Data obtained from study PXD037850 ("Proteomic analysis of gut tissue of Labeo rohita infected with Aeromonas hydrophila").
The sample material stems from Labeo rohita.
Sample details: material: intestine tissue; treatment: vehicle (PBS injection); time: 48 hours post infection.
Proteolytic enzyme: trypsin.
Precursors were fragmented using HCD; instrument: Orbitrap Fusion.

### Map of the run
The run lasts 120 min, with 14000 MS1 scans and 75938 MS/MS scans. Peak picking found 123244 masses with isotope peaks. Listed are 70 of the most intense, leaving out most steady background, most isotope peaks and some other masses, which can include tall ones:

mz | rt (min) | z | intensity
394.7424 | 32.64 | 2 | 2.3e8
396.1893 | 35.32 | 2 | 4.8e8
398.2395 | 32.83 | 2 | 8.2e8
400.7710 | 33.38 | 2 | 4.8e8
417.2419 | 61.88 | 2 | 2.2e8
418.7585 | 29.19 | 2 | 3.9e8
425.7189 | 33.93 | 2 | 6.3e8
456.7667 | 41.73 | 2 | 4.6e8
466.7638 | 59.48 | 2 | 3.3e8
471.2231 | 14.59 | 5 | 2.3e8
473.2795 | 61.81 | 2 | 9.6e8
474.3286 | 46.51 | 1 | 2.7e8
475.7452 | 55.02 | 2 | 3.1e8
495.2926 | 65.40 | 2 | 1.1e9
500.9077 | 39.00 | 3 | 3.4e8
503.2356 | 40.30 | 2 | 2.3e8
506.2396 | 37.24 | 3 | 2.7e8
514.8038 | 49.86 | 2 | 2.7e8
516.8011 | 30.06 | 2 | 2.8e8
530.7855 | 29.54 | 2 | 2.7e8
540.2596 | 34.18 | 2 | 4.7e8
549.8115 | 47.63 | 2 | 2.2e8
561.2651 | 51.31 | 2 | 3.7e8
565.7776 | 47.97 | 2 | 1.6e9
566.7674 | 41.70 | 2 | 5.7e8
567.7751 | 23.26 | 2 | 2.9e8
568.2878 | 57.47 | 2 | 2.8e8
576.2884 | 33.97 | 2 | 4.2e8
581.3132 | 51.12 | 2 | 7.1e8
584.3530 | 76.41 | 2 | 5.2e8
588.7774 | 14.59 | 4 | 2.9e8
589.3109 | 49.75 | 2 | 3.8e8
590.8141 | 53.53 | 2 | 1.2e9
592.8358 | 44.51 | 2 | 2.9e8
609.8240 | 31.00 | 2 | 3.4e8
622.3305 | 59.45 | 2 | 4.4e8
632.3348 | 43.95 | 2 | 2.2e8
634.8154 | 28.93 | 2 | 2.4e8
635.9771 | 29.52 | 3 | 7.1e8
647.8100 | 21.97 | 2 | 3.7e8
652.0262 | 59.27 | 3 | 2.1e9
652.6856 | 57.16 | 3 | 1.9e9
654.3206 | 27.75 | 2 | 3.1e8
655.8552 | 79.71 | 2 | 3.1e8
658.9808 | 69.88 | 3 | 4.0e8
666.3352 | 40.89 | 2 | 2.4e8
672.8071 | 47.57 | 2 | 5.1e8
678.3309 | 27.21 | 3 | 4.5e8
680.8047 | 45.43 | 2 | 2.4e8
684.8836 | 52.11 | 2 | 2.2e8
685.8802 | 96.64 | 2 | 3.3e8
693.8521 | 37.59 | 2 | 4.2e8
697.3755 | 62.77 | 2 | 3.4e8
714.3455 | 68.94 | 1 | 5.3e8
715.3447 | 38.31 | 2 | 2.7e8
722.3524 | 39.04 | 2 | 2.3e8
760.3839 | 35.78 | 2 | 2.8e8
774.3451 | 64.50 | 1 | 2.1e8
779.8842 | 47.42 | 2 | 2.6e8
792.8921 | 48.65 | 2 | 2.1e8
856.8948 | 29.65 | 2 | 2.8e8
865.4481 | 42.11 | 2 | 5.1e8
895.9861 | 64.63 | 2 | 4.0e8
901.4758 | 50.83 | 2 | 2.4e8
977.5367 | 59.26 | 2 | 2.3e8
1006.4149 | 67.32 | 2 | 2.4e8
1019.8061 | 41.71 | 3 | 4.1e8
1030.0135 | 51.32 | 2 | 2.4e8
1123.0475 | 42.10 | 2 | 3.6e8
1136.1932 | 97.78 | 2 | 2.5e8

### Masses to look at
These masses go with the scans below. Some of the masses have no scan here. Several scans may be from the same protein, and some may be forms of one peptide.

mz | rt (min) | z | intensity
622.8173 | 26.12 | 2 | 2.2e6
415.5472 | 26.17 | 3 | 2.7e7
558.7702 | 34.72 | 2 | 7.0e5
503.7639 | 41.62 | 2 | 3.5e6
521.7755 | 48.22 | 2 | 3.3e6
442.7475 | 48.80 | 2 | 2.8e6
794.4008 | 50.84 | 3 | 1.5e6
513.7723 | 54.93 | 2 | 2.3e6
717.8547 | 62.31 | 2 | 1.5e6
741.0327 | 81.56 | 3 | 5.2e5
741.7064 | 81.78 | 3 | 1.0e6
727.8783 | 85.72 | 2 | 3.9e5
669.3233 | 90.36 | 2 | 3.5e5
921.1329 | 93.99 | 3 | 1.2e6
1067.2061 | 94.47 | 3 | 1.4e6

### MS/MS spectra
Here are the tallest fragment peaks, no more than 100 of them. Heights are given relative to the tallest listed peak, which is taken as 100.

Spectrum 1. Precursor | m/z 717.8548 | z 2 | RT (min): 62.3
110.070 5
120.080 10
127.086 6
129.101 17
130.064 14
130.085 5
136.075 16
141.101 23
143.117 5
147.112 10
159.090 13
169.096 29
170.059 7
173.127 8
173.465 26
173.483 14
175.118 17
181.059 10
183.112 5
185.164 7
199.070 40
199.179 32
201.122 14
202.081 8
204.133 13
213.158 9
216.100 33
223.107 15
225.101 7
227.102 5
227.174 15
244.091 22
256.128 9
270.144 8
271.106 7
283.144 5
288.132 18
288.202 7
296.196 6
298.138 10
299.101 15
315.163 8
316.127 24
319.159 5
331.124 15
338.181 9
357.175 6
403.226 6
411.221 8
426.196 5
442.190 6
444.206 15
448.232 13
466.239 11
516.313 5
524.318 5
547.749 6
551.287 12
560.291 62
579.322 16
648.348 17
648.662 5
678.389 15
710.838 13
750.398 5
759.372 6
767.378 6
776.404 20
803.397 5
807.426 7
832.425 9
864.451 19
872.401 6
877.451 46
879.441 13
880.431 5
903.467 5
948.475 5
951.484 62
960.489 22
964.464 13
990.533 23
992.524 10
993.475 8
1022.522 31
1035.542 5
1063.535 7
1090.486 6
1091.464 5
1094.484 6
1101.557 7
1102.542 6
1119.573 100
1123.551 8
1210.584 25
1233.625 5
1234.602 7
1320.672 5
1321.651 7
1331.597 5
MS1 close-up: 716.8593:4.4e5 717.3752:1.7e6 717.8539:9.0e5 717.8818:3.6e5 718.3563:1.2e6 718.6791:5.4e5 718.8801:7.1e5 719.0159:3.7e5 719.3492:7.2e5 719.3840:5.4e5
ID: WEPASGEVLQYR [near certain]
Source protein: Collagen alpha-1(XII) chain (ROHU_008913, A0A498M2L1)
Assigned peaks: 175.118 [y1] | 338.181 [y2] | 466.239 [y3] | 579.322 [y4] | 678.389 [y5] | 807.426 [y6] | 864.451 [y7] | 951.484 [y8] | 1022.522 [y9] | 1119.573 [y10] | 560.291 [y10^2] | 316.127 [b2] | 1101.557 [y10-H2O] | 1102.542 [y10-NH3] | 551.287 [y10-H2O^2] | 288.132 [a2] | 256.128 [internal PAS] | 298.138 [internal EPA] | 442.190 [internal PASGE] | 136.075 [Y immonium] | 159.090 [W immonium]

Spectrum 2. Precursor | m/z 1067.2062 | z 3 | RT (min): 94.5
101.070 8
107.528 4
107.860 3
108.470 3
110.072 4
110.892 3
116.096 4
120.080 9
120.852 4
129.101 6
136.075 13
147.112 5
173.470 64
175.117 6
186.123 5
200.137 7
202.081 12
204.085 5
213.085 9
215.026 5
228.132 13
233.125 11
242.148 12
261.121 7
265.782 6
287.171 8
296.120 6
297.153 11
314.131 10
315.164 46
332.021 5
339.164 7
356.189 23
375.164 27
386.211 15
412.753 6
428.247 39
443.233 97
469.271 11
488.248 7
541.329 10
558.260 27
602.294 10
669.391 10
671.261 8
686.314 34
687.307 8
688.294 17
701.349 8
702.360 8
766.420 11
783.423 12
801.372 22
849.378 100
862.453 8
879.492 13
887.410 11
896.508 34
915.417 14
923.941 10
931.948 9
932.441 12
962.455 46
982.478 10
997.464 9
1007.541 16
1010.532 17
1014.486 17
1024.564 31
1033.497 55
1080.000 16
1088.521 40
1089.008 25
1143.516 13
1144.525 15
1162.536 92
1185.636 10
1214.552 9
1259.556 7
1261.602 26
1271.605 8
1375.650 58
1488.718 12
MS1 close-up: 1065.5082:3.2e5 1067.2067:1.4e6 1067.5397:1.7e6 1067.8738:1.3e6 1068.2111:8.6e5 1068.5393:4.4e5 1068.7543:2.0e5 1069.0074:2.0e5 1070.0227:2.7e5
ID: NSIILQNLQPDTPYNINVEAIYQDGPGGR [near certain]
Source protein: Collagen alpha-1(XII) chain (ROHU_008913, A0A498M2L1)
Assigned peaks: 175.117 [y1] | 386.211 [y4] | 443.233 [y5] | 558.260 [y6] | 686.314 [y7] | 849.378 [y8] | 962.455 [y9] | 1033.497 [y10] | 1162.536 [y11] | 1261.602 [y12] | 1375.650 [y13] | 1488.718 [y14] | 931.948 [y17^2] | 982.478 [y18^2] | 1088.521 [y20^2] | 202.081 [b2] | 315.164 [b3] | 428.247 [b4] | 541.329 [b5] | 669.391 [b6] | 783.423 [b7] | 896.508 [b8] | 1024.564 [b9] | 1144.525 [y11-H2O] | 1080.000 [y20-NH3^2] | 1143.516 [y21-H2O^2] | 297.153 [b3-H2O] | 879.492 [b8-NH3] | 1007.541 [b9-NH3] | 287.171 [a3] | 200.137 [internal NL-CO] | 213.085 [internal PD] | 228.132 [internal NL] | 233.125 [internal PY-CO] | 242.148 [internal LQ] | 261.121 [internal PY] | 296.120 [internal PDT-H2O] | 314.131 [internal PDT] | 356.189 [internal LQN] | 375.164 [internal PYN] | 469.271 [internal ILQN] | 488.248 [internal PYNI] | 101.070 [Q immonium] | 136.075 [Y immonium] | 932.441 [y17^2 M+1]

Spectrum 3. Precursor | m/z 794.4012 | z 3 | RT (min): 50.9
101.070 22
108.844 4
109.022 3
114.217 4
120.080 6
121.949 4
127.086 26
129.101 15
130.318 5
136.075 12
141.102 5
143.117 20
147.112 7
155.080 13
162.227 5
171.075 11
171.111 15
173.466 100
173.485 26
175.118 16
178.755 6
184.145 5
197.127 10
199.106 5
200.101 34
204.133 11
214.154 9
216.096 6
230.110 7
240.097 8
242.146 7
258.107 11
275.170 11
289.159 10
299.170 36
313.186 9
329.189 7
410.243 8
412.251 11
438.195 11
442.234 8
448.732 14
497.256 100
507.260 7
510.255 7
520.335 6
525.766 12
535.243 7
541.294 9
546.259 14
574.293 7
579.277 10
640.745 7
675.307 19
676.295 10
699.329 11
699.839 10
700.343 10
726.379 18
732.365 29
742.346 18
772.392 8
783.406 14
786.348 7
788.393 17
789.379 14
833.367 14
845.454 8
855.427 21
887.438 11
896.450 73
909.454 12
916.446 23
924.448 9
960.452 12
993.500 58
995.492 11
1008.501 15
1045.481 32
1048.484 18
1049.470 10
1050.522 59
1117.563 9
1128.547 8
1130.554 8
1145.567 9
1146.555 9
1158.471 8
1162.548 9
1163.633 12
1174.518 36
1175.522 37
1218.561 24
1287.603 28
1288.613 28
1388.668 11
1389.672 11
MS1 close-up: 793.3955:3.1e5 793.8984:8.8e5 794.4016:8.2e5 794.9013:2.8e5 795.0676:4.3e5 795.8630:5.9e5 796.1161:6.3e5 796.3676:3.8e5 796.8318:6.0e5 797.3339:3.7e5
ID: GLP(ox)GPP(ox)GPP(ox)GQSQIGPP(ox)GPTGAAGPR [long shot]
Source protein: Collagen alpha-1(XII) chain (ROHU_008913, A0A498M2L1), if the peptide is right
Assigned peaks: 175.118 [y1] | 329.189 [y3] | 726.379 [y8] | 783.406 [y9] | 896.450 [y10] | 448.732 [y10^2] | 993.500 [y11] | 497.256 [y11^2] | 1050.522 [y12] | 525.766 [y12^2] | 887.438 [y19^2] | 171.111 [b2] | 1218.561 [b13] | 1388.668 [b15] | 143.117 [a2] | 788.393 [precursor-H2O^3] | 200.101 [internal GAA] | 230.110 [internal TGA] | 299.170 [internal QIG] | 438.195 [internal P(ox)GPP(ox)G] | 535.243 [internal P(ox)GPP(ox)GP] | 101.070 [Q immonium] | 1389.672 [b15 M+1]

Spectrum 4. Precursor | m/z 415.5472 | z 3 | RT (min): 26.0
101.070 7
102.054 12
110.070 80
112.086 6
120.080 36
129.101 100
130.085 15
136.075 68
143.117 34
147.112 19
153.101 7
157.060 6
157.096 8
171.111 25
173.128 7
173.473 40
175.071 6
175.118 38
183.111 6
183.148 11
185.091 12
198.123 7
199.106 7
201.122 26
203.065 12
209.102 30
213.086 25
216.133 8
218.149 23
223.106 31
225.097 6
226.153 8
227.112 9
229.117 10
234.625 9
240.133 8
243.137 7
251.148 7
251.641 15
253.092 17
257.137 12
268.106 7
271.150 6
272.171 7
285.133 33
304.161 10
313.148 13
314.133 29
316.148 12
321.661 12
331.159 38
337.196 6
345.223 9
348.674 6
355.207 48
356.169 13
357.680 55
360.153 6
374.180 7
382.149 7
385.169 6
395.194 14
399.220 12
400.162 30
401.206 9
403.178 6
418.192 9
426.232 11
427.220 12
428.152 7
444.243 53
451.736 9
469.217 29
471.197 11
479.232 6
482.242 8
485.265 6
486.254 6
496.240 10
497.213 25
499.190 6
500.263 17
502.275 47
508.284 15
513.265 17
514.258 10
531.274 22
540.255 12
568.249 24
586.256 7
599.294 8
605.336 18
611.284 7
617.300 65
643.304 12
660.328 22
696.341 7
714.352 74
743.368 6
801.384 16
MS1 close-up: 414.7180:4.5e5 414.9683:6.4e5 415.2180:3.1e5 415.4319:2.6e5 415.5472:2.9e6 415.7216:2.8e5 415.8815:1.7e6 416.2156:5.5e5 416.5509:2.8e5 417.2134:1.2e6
ID: KSDLSPDFHAK [near certain]
Source protein: Cytochrome c oxidase subunit 7B, mitochondrial (H4Q32_019106, A0ABQ8LK94)
Assigned peaks: 147.112 [y1] | 218.149 [y2] | 355.207 [y3] | 502.275 [y4] | 251.641 [y4^2] | 617.300 [y5] | 714.352 [y6] | 357.680 [y6^2] | 801.384 [y7] | 216.133 [b2] | 331.159 [b3] | 444.243 [b4] | 531.274 [b5] | 129.101 [y1-H2O] | 130.085 [y1-NH3] | 201.122 [y2-NH3] | 337.196 [y3-H2O] | 599.294 [y5-H2O] | 696.341 [y6-H2O] | 348.674 [y6-H2O^2] | 198.123 [b2-H2O] | 199.106 [b2-NH3] | 313.148 [b3-H2O] | 314.133 [b3-NH3] | 426.232 [b4-H2O] | 427.220 [b4-NH3] | 513.265 [b5-H2O] | 257.137 [b5-H2O^2] | 157.096 [internal SP-CO] | 175.071 [internal SD-CO] | 185.091 [internal SP] | 203.065 [internal SD] | 209.102 [internal HA] | 213.086 [internal PD] | 229.117 [internal DL] | 285.133 [internal FH] | 316.148 [internal SDL] | 356.169 [internal FHA] | 360.153 [internal PDF] | 400.162 [internal DFH] | 403.178 [internal SDLS] | 471.197 [internal DFHA] | 497.213 [internal PDFH] | 568.249 [internal PDFHA] | 110.070 [H immonium] | 120.080 [F immonium]

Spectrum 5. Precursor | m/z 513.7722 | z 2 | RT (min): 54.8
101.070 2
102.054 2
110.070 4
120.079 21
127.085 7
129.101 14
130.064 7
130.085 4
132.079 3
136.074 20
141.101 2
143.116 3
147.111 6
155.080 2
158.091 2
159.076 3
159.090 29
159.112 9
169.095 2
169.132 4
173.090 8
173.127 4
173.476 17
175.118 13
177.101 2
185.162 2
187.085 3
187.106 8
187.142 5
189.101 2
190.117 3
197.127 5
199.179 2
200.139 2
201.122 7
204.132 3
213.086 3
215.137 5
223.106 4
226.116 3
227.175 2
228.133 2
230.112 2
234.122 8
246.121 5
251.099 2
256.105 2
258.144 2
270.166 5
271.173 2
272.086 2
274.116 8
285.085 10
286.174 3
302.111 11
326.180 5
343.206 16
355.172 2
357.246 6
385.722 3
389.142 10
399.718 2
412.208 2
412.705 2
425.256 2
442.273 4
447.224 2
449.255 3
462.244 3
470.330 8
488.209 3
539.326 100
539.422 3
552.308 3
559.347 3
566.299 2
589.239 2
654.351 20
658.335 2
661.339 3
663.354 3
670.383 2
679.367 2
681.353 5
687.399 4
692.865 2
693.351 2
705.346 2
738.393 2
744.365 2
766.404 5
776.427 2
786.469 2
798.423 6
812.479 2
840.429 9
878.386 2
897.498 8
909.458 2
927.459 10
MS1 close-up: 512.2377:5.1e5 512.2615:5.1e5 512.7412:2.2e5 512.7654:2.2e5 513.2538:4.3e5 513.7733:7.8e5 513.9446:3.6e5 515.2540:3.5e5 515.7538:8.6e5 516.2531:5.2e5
ID: VSWDPVPAR [near certain]
Source protein: Collagen alpha-1(XII) chain (ROHU_008913, A0A498M2L1)
Assigned peaks: 175.118 [y1] | 343.206 [y3] | 442.273 [y4] | 539.326 [y5] | 270.166 [y5^2] | 654.351 [y6] | 840.429 [y7] | 927.459 [y8] | 187.106 [b2] | 488.209 [b4] | 158.091 [y1-NH3] | 326.180 [y3-NH3] | 412.208 [y7-NH3^2] | 169.095 [b2-H2O] | 355.172 [b3-H2O] | 159.112 [a2] | 169.132 [internal PV-CO] | 197.127 [internal PV] | 213.086 [internal DP] | 246.121 [internal SW-CO] | 256.105 [internal SW-H2O] | 274.116 [internal SW] | 302.111 [internal WD] | 389.142 [internal SWD] | 159.090 [W immonium]

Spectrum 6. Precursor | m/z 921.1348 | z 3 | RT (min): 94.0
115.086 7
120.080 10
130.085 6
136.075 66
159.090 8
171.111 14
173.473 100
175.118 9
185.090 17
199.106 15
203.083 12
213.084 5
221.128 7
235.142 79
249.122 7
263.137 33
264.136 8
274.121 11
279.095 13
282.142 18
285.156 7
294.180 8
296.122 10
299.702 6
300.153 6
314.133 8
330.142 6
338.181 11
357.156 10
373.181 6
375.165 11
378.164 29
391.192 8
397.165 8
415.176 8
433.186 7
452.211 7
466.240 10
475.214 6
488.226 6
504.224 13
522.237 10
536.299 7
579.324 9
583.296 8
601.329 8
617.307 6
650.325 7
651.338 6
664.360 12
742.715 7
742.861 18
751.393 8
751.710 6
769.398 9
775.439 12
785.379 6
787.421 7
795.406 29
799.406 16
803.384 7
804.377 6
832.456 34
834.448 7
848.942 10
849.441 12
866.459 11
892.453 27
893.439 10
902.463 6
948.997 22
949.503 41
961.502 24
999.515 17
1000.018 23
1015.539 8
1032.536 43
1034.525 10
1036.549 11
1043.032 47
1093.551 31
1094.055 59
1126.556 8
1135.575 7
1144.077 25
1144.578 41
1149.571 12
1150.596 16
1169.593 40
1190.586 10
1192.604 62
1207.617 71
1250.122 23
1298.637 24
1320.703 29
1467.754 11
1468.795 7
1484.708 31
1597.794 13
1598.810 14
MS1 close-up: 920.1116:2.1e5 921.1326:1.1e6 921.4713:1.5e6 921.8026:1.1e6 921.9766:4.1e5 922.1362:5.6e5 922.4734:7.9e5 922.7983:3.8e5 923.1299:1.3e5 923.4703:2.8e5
ID: VYDPTTSTLSVIWEHAEGPVLQYR [near certain]
Source protein: Collagen alpha-1(XII) chain (ROHU_008913, A0A498M2L1)
Assigned peaks: 175.118 [y1] | 338.181 [y2] | 466.240 [y3] | 579.324 [y4] | 775.439 [y6] | 832.456 [y7] | 961.502 [y8] | 1032.536 [y9] | 1169.593 [y10] | 1298.637 [y11] | 1484.708 [y12] | 742.861 [y12^2] | 1597.794 [y13] | 799.406 [y13^2] | 848.942 [y14^2] | 892.453 [y15^2] | 948.997 [y16^2] | 999.515 [y17^2] | 1043.032 [y18^2] | 1093.551 [y19^2] | 1144.077 [y20^2] | 1192.604 [y21^2] | 795.406 [y21^3] | 1250.122 [y22^2] | 263.137 [b2] | 378.164 [b3] | 475.214 [b4] | 1034.525 [y18-NH3^2] | 1135.575 [y20-NH3^2] | 235.142 [a2] | 171.111 [internal PT-CO] | 185.090 [internal DP-CO] | 199.106 [internal PT] | 213.084 [internal DP] | 279.095 [internal YD] | 282.142 [internal PTT-H2O] | 296.122 [internal DPT-H2O] | 300.153 [internal PTT] | 314.133 [internal DPT] | 415.176 [internal DPTT] | 601.329 [internal PVLQY] | 136.075 [Y immonium] | 159.090 [W immonium] | 849.441 [y14^2 M+1] | 949.503 [y16^2 M+1] | 1000.018 [y17^2 M+1] | 1094.055 [y19^2 M+1] | 1144.578 [y20^2 M+1] | 1598.810 [y13 M+1]
Likely co-fragmented peptide: MAATFIGNSTAIQELFK (2+, m/z 921.48): 203.083 [b2] | 274.121 [b3] | 294.180 [y2] | 375.165 [b4] | 522.237 [b5] | 536.299 [y4] | 664.360 [y5] | 1150.596 [y10] | 1207.617 [y11] | 1320.703 [y12]

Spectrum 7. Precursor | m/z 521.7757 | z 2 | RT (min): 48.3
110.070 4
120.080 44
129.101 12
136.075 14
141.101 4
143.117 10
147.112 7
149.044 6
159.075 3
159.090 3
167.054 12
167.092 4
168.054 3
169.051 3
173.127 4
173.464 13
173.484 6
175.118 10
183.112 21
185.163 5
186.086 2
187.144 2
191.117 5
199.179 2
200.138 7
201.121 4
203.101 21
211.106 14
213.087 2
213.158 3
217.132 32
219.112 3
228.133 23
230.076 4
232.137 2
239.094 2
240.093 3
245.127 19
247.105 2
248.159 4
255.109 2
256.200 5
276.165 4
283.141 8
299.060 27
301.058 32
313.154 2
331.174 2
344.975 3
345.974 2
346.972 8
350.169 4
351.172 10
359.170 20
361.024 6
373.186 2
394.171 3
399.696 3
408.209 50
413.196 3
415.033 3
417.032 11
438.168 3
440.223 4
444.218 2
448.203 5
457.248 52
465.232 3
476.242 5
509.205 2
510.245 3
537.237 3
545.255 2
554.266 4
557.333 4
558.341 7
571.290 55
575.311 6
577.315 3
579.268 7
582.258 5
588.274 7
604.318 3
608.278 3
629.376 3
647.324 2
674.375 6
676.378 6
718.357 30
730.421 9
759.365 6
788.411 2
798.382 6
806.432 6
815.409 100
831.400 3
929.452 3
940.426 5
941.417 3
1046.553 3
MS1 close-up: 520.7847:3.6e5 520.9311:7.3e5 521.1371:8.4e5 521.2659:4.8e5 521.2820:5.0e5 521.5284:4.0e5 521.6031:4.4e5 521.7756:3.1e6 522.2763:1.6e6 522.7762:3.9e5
ID: LNPFNPANR [near certain]
Source protein: Collagen alpha-1(XII) chain (ROHU_008913, A0A498M2L1)
Assigned peaks: 175.118 [y1] | 457.248 [y4] | 571.290 [y5] | 718.357 [y6] | 815.409 [y7] | 408.209 [y7^2] | 929.452 [y8] | 465.232 [y8^2] | 228.133 [b2] | 440.223 [y4-NH3] | 554.266 [y5-NH3] | 351.172 [y6-NH3^2] | 798.382 [y7-NH3] | 399.696 [y7-NH3^2] | 211.106 [b2-NH3] | 200.138 [a2] | 186.086 [internal AN] | 217.132 [internal PF-CO] | 245.127 [internal PF] | 359.170 [internal NPF] | 120.080 [F immonium]

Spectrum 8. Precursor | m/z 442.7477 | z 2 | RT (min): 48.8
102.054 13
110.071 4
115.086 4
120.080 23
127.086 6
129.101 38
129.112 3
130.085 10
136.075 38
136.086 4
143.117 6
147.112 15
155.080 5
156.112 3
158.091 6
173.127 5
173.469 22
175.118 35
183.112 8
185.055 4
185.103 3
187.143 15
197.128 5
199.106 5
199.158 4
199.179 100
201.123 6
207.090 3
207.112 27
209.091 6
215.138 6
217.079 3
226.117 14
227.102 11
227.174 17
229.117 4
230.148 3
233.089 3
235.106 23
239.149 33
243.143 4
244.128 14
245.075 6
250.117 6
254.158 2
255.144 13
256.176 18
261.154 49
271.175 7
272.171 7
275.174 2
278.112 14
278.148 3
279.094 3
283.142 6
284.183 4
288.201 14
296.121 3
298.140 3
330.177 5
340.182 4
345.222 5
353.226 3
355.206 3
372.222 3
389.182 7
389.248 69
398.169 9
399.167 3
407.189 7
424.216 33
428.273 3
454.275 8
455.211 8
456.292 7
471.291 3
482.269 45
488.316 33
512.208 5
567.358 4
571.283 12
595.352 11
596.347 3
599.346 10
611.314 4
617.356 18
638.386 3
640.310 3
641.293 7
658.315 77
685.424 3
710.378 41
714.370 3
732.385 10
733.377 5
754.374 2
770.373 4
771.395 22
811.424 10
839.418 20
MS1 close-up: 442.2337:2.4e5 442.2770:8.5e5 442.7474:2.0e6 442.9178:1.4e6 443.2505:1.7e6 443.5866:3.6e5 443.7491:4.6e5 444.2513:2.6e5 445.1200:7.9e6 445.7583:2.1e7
ID: IISFYNK [near certain]
Source protein: Collagen alpha-1(XII) chain (ROHU_008913, A0A498M2L1)
Assigned peaks: 147.112 [y1] | 261.154 [y2] | 424.216 [y3] | 571.283 [y4] | 658.315 [y5] | 771.395 [y6] | 227.174 [b2] | 129.101 [y1-H2O] | 130.085 [y1-NH3] | 243.143 [y2-H2O] | 244.128 [y2-NH3] | 407.189 [y3-NH3] | 640.310 [y5-H2O] | 641.293 [y5-NH3] | 754.374 [y6-NH3] | 199.179 [a2] | 398.169 [internal SFY] | 512.208 [internal SFYN] | 120.080 [F immonium] | 136.075 [Y immonium]
Likely co-fragmented peptide: VRPELDEVTLR (3+, m/z 442.92): 175.118 [y1] | 256.176 [b2] | 288.201 [y2] | 353.226 [b3] | 389.248 [y3] | 482.269 [b4] | 488.316 [y4] | 595.352 [b5] | 617.356 [y5] | 710.378 [b6] | 732.385 [y6] | 839.418 [b7]

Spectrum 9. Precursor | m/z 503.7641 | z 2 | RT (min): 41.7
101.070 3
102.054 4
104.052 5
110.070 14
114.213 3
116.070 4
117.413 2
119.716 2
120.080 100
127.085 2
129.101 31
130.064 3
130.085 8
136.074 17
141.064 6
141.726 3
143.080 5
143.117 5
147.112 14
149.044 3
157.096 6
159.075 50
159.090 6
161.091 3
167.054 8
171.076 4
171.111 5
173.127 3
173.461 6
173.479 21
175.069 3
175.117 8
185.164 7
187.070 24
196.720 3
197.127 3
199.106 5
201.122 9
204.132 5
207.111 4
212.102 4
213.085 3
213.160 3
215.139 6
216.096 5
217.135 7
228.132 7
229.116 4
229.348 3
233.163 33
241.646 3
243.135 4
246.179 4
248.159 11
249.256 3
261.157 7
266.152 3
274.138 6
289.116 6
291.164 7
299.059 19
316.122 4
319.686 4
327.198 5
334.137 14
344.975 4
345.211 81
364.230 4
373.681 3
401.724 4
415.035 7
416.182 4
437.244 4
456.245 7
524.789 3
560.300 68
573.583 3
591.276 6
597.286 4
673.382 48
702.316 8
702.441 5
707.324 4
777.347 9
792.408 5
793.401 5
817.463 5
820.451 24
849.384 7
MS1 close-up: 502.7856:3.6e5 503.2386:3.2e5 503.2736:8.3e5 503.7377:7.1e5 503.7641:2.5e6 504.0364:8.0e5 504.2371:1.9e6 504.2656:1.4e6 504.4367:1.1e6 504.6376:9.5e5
ID: DAFISQPTK [near certain]
Source protein: Collagen alpha-1(XII) chain (ROHU_008913, A0A498M2L1)
Assigned peaks: 147.112 [y1] | 248.159 [y2] | 345.211 [y3] | 560.300 [y5] | 673.382 [y6] | 820.451 [y7] | 187.070 [b2] | 334.137 [b3] | 129.101 [y1-H2O] | 130.085 [y1-NH3] | 327.198 [y3-H2O] | 456.245 [y4-NH3] | 228.132 [y4-H2O^2] | 401.724 [y7-H2O^2] | 437.244 [y8-H2O^2] | 159.075 [a2] | 171.111 [internal PT-CO] | 173.127 [internal IS-CO] | 199.106 [internal PT] | 201.122 [internal IS] | 216.096 [internal SQ] | 233.163 [internal FI-CO] | 261.157 [internal FI] | 101.070 [Q immonium] | 120.080 [F immonium]

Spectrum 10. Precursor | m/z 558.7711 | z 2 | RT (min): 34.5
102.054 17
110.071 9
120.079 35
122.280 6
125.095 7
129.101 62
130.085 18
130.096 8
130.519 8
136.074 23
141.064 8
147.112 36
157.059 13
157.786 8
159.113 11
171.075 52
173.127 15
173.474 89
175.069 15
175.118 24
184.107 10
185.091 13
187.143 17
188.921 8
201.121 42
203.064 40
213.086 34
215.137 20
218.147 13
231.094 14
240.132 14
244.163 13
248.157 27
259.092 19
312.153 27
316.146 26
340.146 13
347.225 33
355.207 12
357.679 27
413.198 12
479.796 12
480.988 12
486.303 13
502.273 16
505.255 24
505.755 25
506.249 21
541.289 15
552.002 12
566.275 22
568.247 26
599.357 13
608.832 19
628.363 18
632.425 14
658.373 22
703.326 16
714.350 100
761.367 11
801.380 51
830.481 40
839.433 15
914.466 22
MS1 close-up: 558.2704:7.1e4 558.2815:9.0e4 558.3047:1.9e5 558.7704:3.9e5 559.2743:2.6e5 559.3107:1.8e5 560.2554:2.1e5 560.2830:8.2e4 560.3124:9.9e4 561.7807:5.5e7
Against scan 4, this peptide measures about 128.09 Da lighter. Shared peaks include that scan's y1, y2, y3, y4, y6, y6^2 and y7. Moved by the same mass: that scan's b3 to 203.064 (b2 here), b4 to 316.146 (b3 here).
ID: SDLSPDFHAK [near certain]
Source protein: Cytochrome c oxidase subunit 7B, mitochondrial (H4Q32_019106, A0ABQ8LK94)
Assigned peaks: 147.112 [y1] | 218.147 [y2] | 355.207 [y3] | 502.273 [y4] | 714.350 [y6] | 357.679 [y6^2] | 801.380 [y7] | 914.466 [y8] | 203.064 [b2] | 316.146 [b3] | 129.101 [y1-H2O] | 130.085 [y1-NH3] | 201.121 [y2-NH3] | 506.249 [y9-H2O^2] | 175.069 [a2] | 413.198 [internal DLSP] | 568.247 [internal PDFHA] | 110.071 [H immonium] | 120.079 [F immonium]

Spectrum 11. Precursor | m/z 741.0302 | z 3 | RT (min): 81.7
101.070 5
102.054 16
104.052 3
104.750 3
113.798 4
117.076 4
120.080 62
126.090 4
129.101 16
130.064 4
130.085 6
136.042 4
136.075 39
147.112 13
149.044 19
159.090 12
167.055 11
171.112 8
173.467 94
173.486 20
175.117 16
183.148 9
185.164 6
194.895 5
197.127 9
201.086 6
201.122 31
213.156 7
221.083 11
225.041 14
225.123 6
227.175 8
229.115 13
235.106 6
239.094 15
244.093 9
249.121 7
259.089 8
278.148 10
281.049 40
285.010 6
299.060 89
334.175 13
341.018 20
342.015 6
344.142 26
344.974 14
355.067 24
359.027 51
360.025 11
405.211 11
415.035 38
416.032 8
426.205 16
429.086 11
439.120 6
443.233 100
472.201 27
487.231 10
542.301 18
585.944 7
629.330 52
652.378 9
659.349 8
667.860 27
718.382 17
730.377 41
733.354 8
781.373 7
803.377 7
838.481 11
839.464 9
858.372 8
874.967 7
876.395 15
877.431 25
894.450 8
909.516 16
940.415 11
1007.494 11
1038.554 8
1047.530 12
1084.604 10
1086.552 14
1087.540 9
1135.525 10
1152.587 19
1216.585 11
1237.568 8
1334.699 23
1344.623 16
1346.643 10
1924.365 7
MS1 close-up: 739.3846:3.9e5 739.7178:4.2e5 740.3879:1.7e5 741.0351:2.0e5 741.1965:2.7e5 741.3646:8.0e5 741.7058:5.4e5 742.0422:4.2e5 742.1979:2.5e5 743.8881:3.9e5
ID: IGYAPTTGDPIEEFTSVPGNR [near certain]
Source protein: Collagen alpha-1(XII) chain (ROHU_008913, A0A498M2L1)
Assigned peaks: 175.117 [y1] | 443.233 [y4] | 542.301 [y5] | 629.330 [y6] | 730.377 [y7] | 1135.525 [y10] | 171.112 [b2] | 334.175 [b3] | 405.211 [b4] | 876.395 [b9] | 1086.552 [b11] | 1344.623 [b13] | 426.205 [y4-NH3] | 472.201 [internal PTTGD] | 102.054 [E immonium] | 120.080 [F immonium] | 136.075 [Y immonium]

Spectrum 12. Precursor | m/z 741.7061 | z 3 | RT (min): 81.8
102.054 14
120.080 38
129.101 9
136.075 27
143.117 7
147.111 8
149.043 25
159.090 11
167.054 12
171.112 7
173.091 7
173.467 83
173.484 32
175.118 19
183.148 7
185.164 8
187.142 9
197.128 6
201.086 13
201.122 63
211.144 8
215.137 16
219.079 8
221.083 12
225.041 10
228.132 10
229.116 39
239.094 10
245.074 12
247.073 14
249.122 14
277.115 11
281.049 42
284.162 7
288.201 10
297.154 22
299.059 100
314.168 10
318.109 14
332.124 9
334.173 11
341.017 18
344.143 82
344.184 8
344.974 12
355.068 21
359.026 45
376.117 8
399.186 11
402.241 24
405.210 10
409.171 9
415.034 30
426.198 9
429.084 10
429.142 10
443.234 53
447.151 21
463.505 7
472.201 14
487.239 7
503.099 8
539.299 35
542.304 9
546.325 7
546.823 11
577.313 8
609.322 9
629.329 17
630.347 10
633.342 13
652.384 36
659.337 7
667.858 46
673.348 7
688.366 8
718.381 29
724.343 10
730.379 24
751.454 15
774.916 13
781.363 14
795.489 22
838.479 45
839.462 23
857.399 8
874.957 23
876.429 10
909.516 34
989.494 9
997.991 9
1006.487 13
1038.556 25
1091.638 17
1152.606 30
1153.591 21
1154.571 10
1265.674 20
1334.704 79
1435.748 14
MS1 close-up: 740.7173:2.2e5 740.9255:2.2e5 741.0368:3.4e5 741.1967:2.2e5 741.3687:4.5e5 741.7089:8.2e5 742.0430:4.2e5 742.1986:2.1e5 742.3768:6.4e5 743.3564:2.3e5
ID: IGYAPTTGDPIEEFTSVPGNR selected as M+2 [very likely]
Source protein: Collagen alpha-1(XII) chain (ROHU_008913, A0A498M2L1)
Assigned peaks: 175.118 [y1] | 443.234 [y4] | 542.304 [y5] | 629.329 [y6] | 730.379 [y7] | 1006.487 [y9] | 171.112 [b2] | 334.173 [b3] | 405.210 [b4] | 143.117 [a2] | 102.054 [E immonium] | 120.080 [F immonium] | 136.075 [Y immonium]

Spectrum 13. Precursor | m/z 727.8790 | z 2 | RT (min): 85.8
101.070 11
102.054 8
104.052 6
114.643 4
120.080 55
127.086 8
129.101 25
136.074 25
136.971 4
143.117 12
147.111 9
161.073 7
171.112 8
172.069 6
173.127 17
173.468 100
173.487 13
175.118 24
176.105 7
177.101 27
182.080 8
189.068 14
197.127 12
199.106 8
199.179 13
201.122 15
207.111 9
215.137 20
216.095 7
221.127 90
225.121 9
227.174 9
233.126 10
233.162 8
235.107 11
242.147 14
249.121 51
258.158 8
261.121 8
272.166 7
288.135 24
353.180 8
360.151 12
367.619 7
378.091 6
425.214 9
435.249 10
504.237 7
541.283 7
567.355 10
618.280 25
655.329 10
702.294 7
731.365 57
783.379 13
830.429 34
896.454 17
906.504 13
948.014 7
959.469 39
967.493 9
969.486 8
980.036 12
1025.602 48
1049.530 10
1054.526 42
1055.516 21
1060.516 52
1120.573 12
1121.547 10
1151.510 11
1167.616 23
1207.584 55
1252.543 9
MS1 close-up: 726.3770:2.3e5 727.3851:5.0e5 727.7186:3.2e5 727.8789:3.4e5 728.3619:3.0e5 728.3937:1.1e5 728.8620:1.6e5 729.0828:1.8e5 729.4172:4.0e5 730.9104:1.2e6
ID: GMVLSALQMVSYR [near certain]
Source protein: Collagen alpha-1(XII) chain (ROHU_008913, A0A498M2L1)
Assigned peaks: 175.118 [y1] | 425.214 [y3] | 655.329 [y5] | 783.379 [y6] | 896.454 [y7] | 967.493 [y8] | 1054.526 [y9] | 1167.616 [y10] | 189.068 [b2] | 288.135 [b3] | 541.283 [b6-H2O] | 161.073 [a2] | 101.070 [Q immonium] | 104.052 [M immonium] | 136.074 [Y immonium]

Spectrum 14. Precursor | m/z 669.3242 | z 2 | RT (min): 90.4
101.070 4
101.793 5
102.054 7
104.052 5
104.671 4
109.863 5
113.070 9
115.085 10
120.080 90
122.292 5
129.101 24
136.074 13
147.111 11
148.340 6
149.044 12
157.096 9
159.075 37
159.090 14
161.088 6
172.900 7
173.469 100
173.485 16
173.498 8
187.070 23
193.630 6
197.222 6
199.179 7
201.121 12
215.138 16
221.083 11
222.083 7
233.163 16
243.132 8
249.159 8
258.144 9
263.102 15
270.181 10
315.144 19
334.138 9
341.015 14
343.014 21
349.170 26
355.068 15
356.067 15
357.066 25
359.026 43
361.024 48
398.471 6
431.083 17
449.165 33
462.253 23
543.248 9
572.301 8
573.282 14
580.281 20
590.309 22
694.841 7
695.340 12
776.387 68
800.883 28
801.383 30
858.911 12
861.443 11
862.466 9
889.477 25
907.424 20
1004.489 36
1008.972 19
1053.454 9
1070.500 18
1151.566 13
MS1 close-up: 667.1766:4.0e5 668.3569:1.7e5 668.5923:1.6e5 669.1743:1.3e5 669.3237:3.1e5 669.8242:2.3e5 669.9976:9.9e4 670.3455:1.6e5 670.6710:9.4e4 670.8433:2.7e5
ID: DAFDIWQISDK [near certain]
Source protein: Collagen alpha-1(XII) chain (ROHU_008913, A0A498M2L1)
Assigned peaks: 147.111 [y1] | 349.170 [y3] | 462.253 [y4] | 590.309 [y5] | 776.387 [y6] | 889.477 [y7] | 1004.489 [y8] | 1151.566 [y9] | 187.070 [b2] | 334.138 [b3] | 449.165 [b4] | 129.101 [y1-H2O] | 572.301 [y5-H2O] | 573.282 [y5-NH3] | 159.075 [a2] | 543.248 [internal DIWQ] | 101.070 [Q immonium] | 120.080 [F immonium] | 159.090 [W immonium]

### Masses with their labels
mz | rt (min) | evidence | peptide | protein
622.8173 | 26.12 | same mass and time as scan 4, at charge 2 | KSDLSPDFHAK | Cytochrome c oxidase subunit 7B, mitochondrial (A0ABQ8LK94)
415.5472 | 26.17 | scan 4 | KSDLSPDFHAK | Cytochrome c oxidase subunit 7B, mitochondrial (A0ABQ8LK94)
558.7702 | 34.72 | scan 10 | SDLSPDFHAK | Cytochrome c oxidase subunit 7B, mitochondrial (A0ABQ8LK94)
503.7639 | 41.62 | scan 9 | DAFISQPTK | Collagen alpha-1(XII) chain (A0A498M2L1)
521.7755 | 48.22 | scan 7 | LNPFNPANR | Collagen alpha-1(XII) chain (A0A498M2L1)
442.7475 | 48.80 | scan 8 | IISFYNK | Collagen alpha-1(XII) chain (A0A498M2L1)
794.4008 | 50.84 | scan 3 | GLP(ox)GPP(ox)GPP(ox)GQSQIGPP(ox)GPTGAAGPR (only a guess) | Collagen alpha-1(XII) chain (A0A498M2L1), if the peptide is right
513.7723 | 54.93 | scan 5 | VSWDPVPAR | Collagen alpha-1(XII) chain (A0A498M2L1)
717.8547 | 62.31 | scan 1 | WEPASGEVLQYR | Collagen alpha-1(XII) chain (A0A498M2L1)
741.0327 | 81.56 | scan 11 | IGYAPTTGDPIEEFTSVPGNR | Collagen alpha-1(XII) chain (A0A498M2L1)
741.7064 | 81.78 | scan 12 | IGYAPTTGDPIEEFTSVPGNR selected as M+2 | Collagen alpha-1(XII) chain (A0A498M2L1)
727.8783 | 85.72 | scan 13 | GMVLSALQMVSYR | Collagen alpha-1(XII) chain (A0A498M2L1)
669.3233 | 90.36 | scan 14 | DAFDIWQISDK | Collagen alpha-1(XII) chain (A0A498M2L1)
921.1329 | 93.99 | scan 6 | VYDPTTSTLSVIWEHAEGPVLQYR | Collagen alpha-1(XII) chain (A0A498M2L1)
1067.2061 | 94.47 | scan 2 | NSIILQNLQPDTPYNINVEAIYQDGPGGR | Collagen alpha-1(XII) chain (A0A498M2L1)

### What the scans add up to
- Scans 1, 2, 5, 6, 7, 8, 9, 11, 12, 13 and 14: 10 peptides of Collagen alpha-1(XII) chain (ROHU_008913, A0A498M2L1). These scans cover residues 2034-2045, 2113-2186, 2214-2222, 2317-2325, 2467-2479, 2640-2648, 2674-2684 and 2700-2706 of its 3147 residues. Scan 3 may belong here too.
- Scans 4 and 10: 2 peptides of Cytochrome c oxidase subunit 7B, mitochondrial (H4Q32_019106, A0ABQ8LK94). These scans cover residues 58-68 of its 112 residues.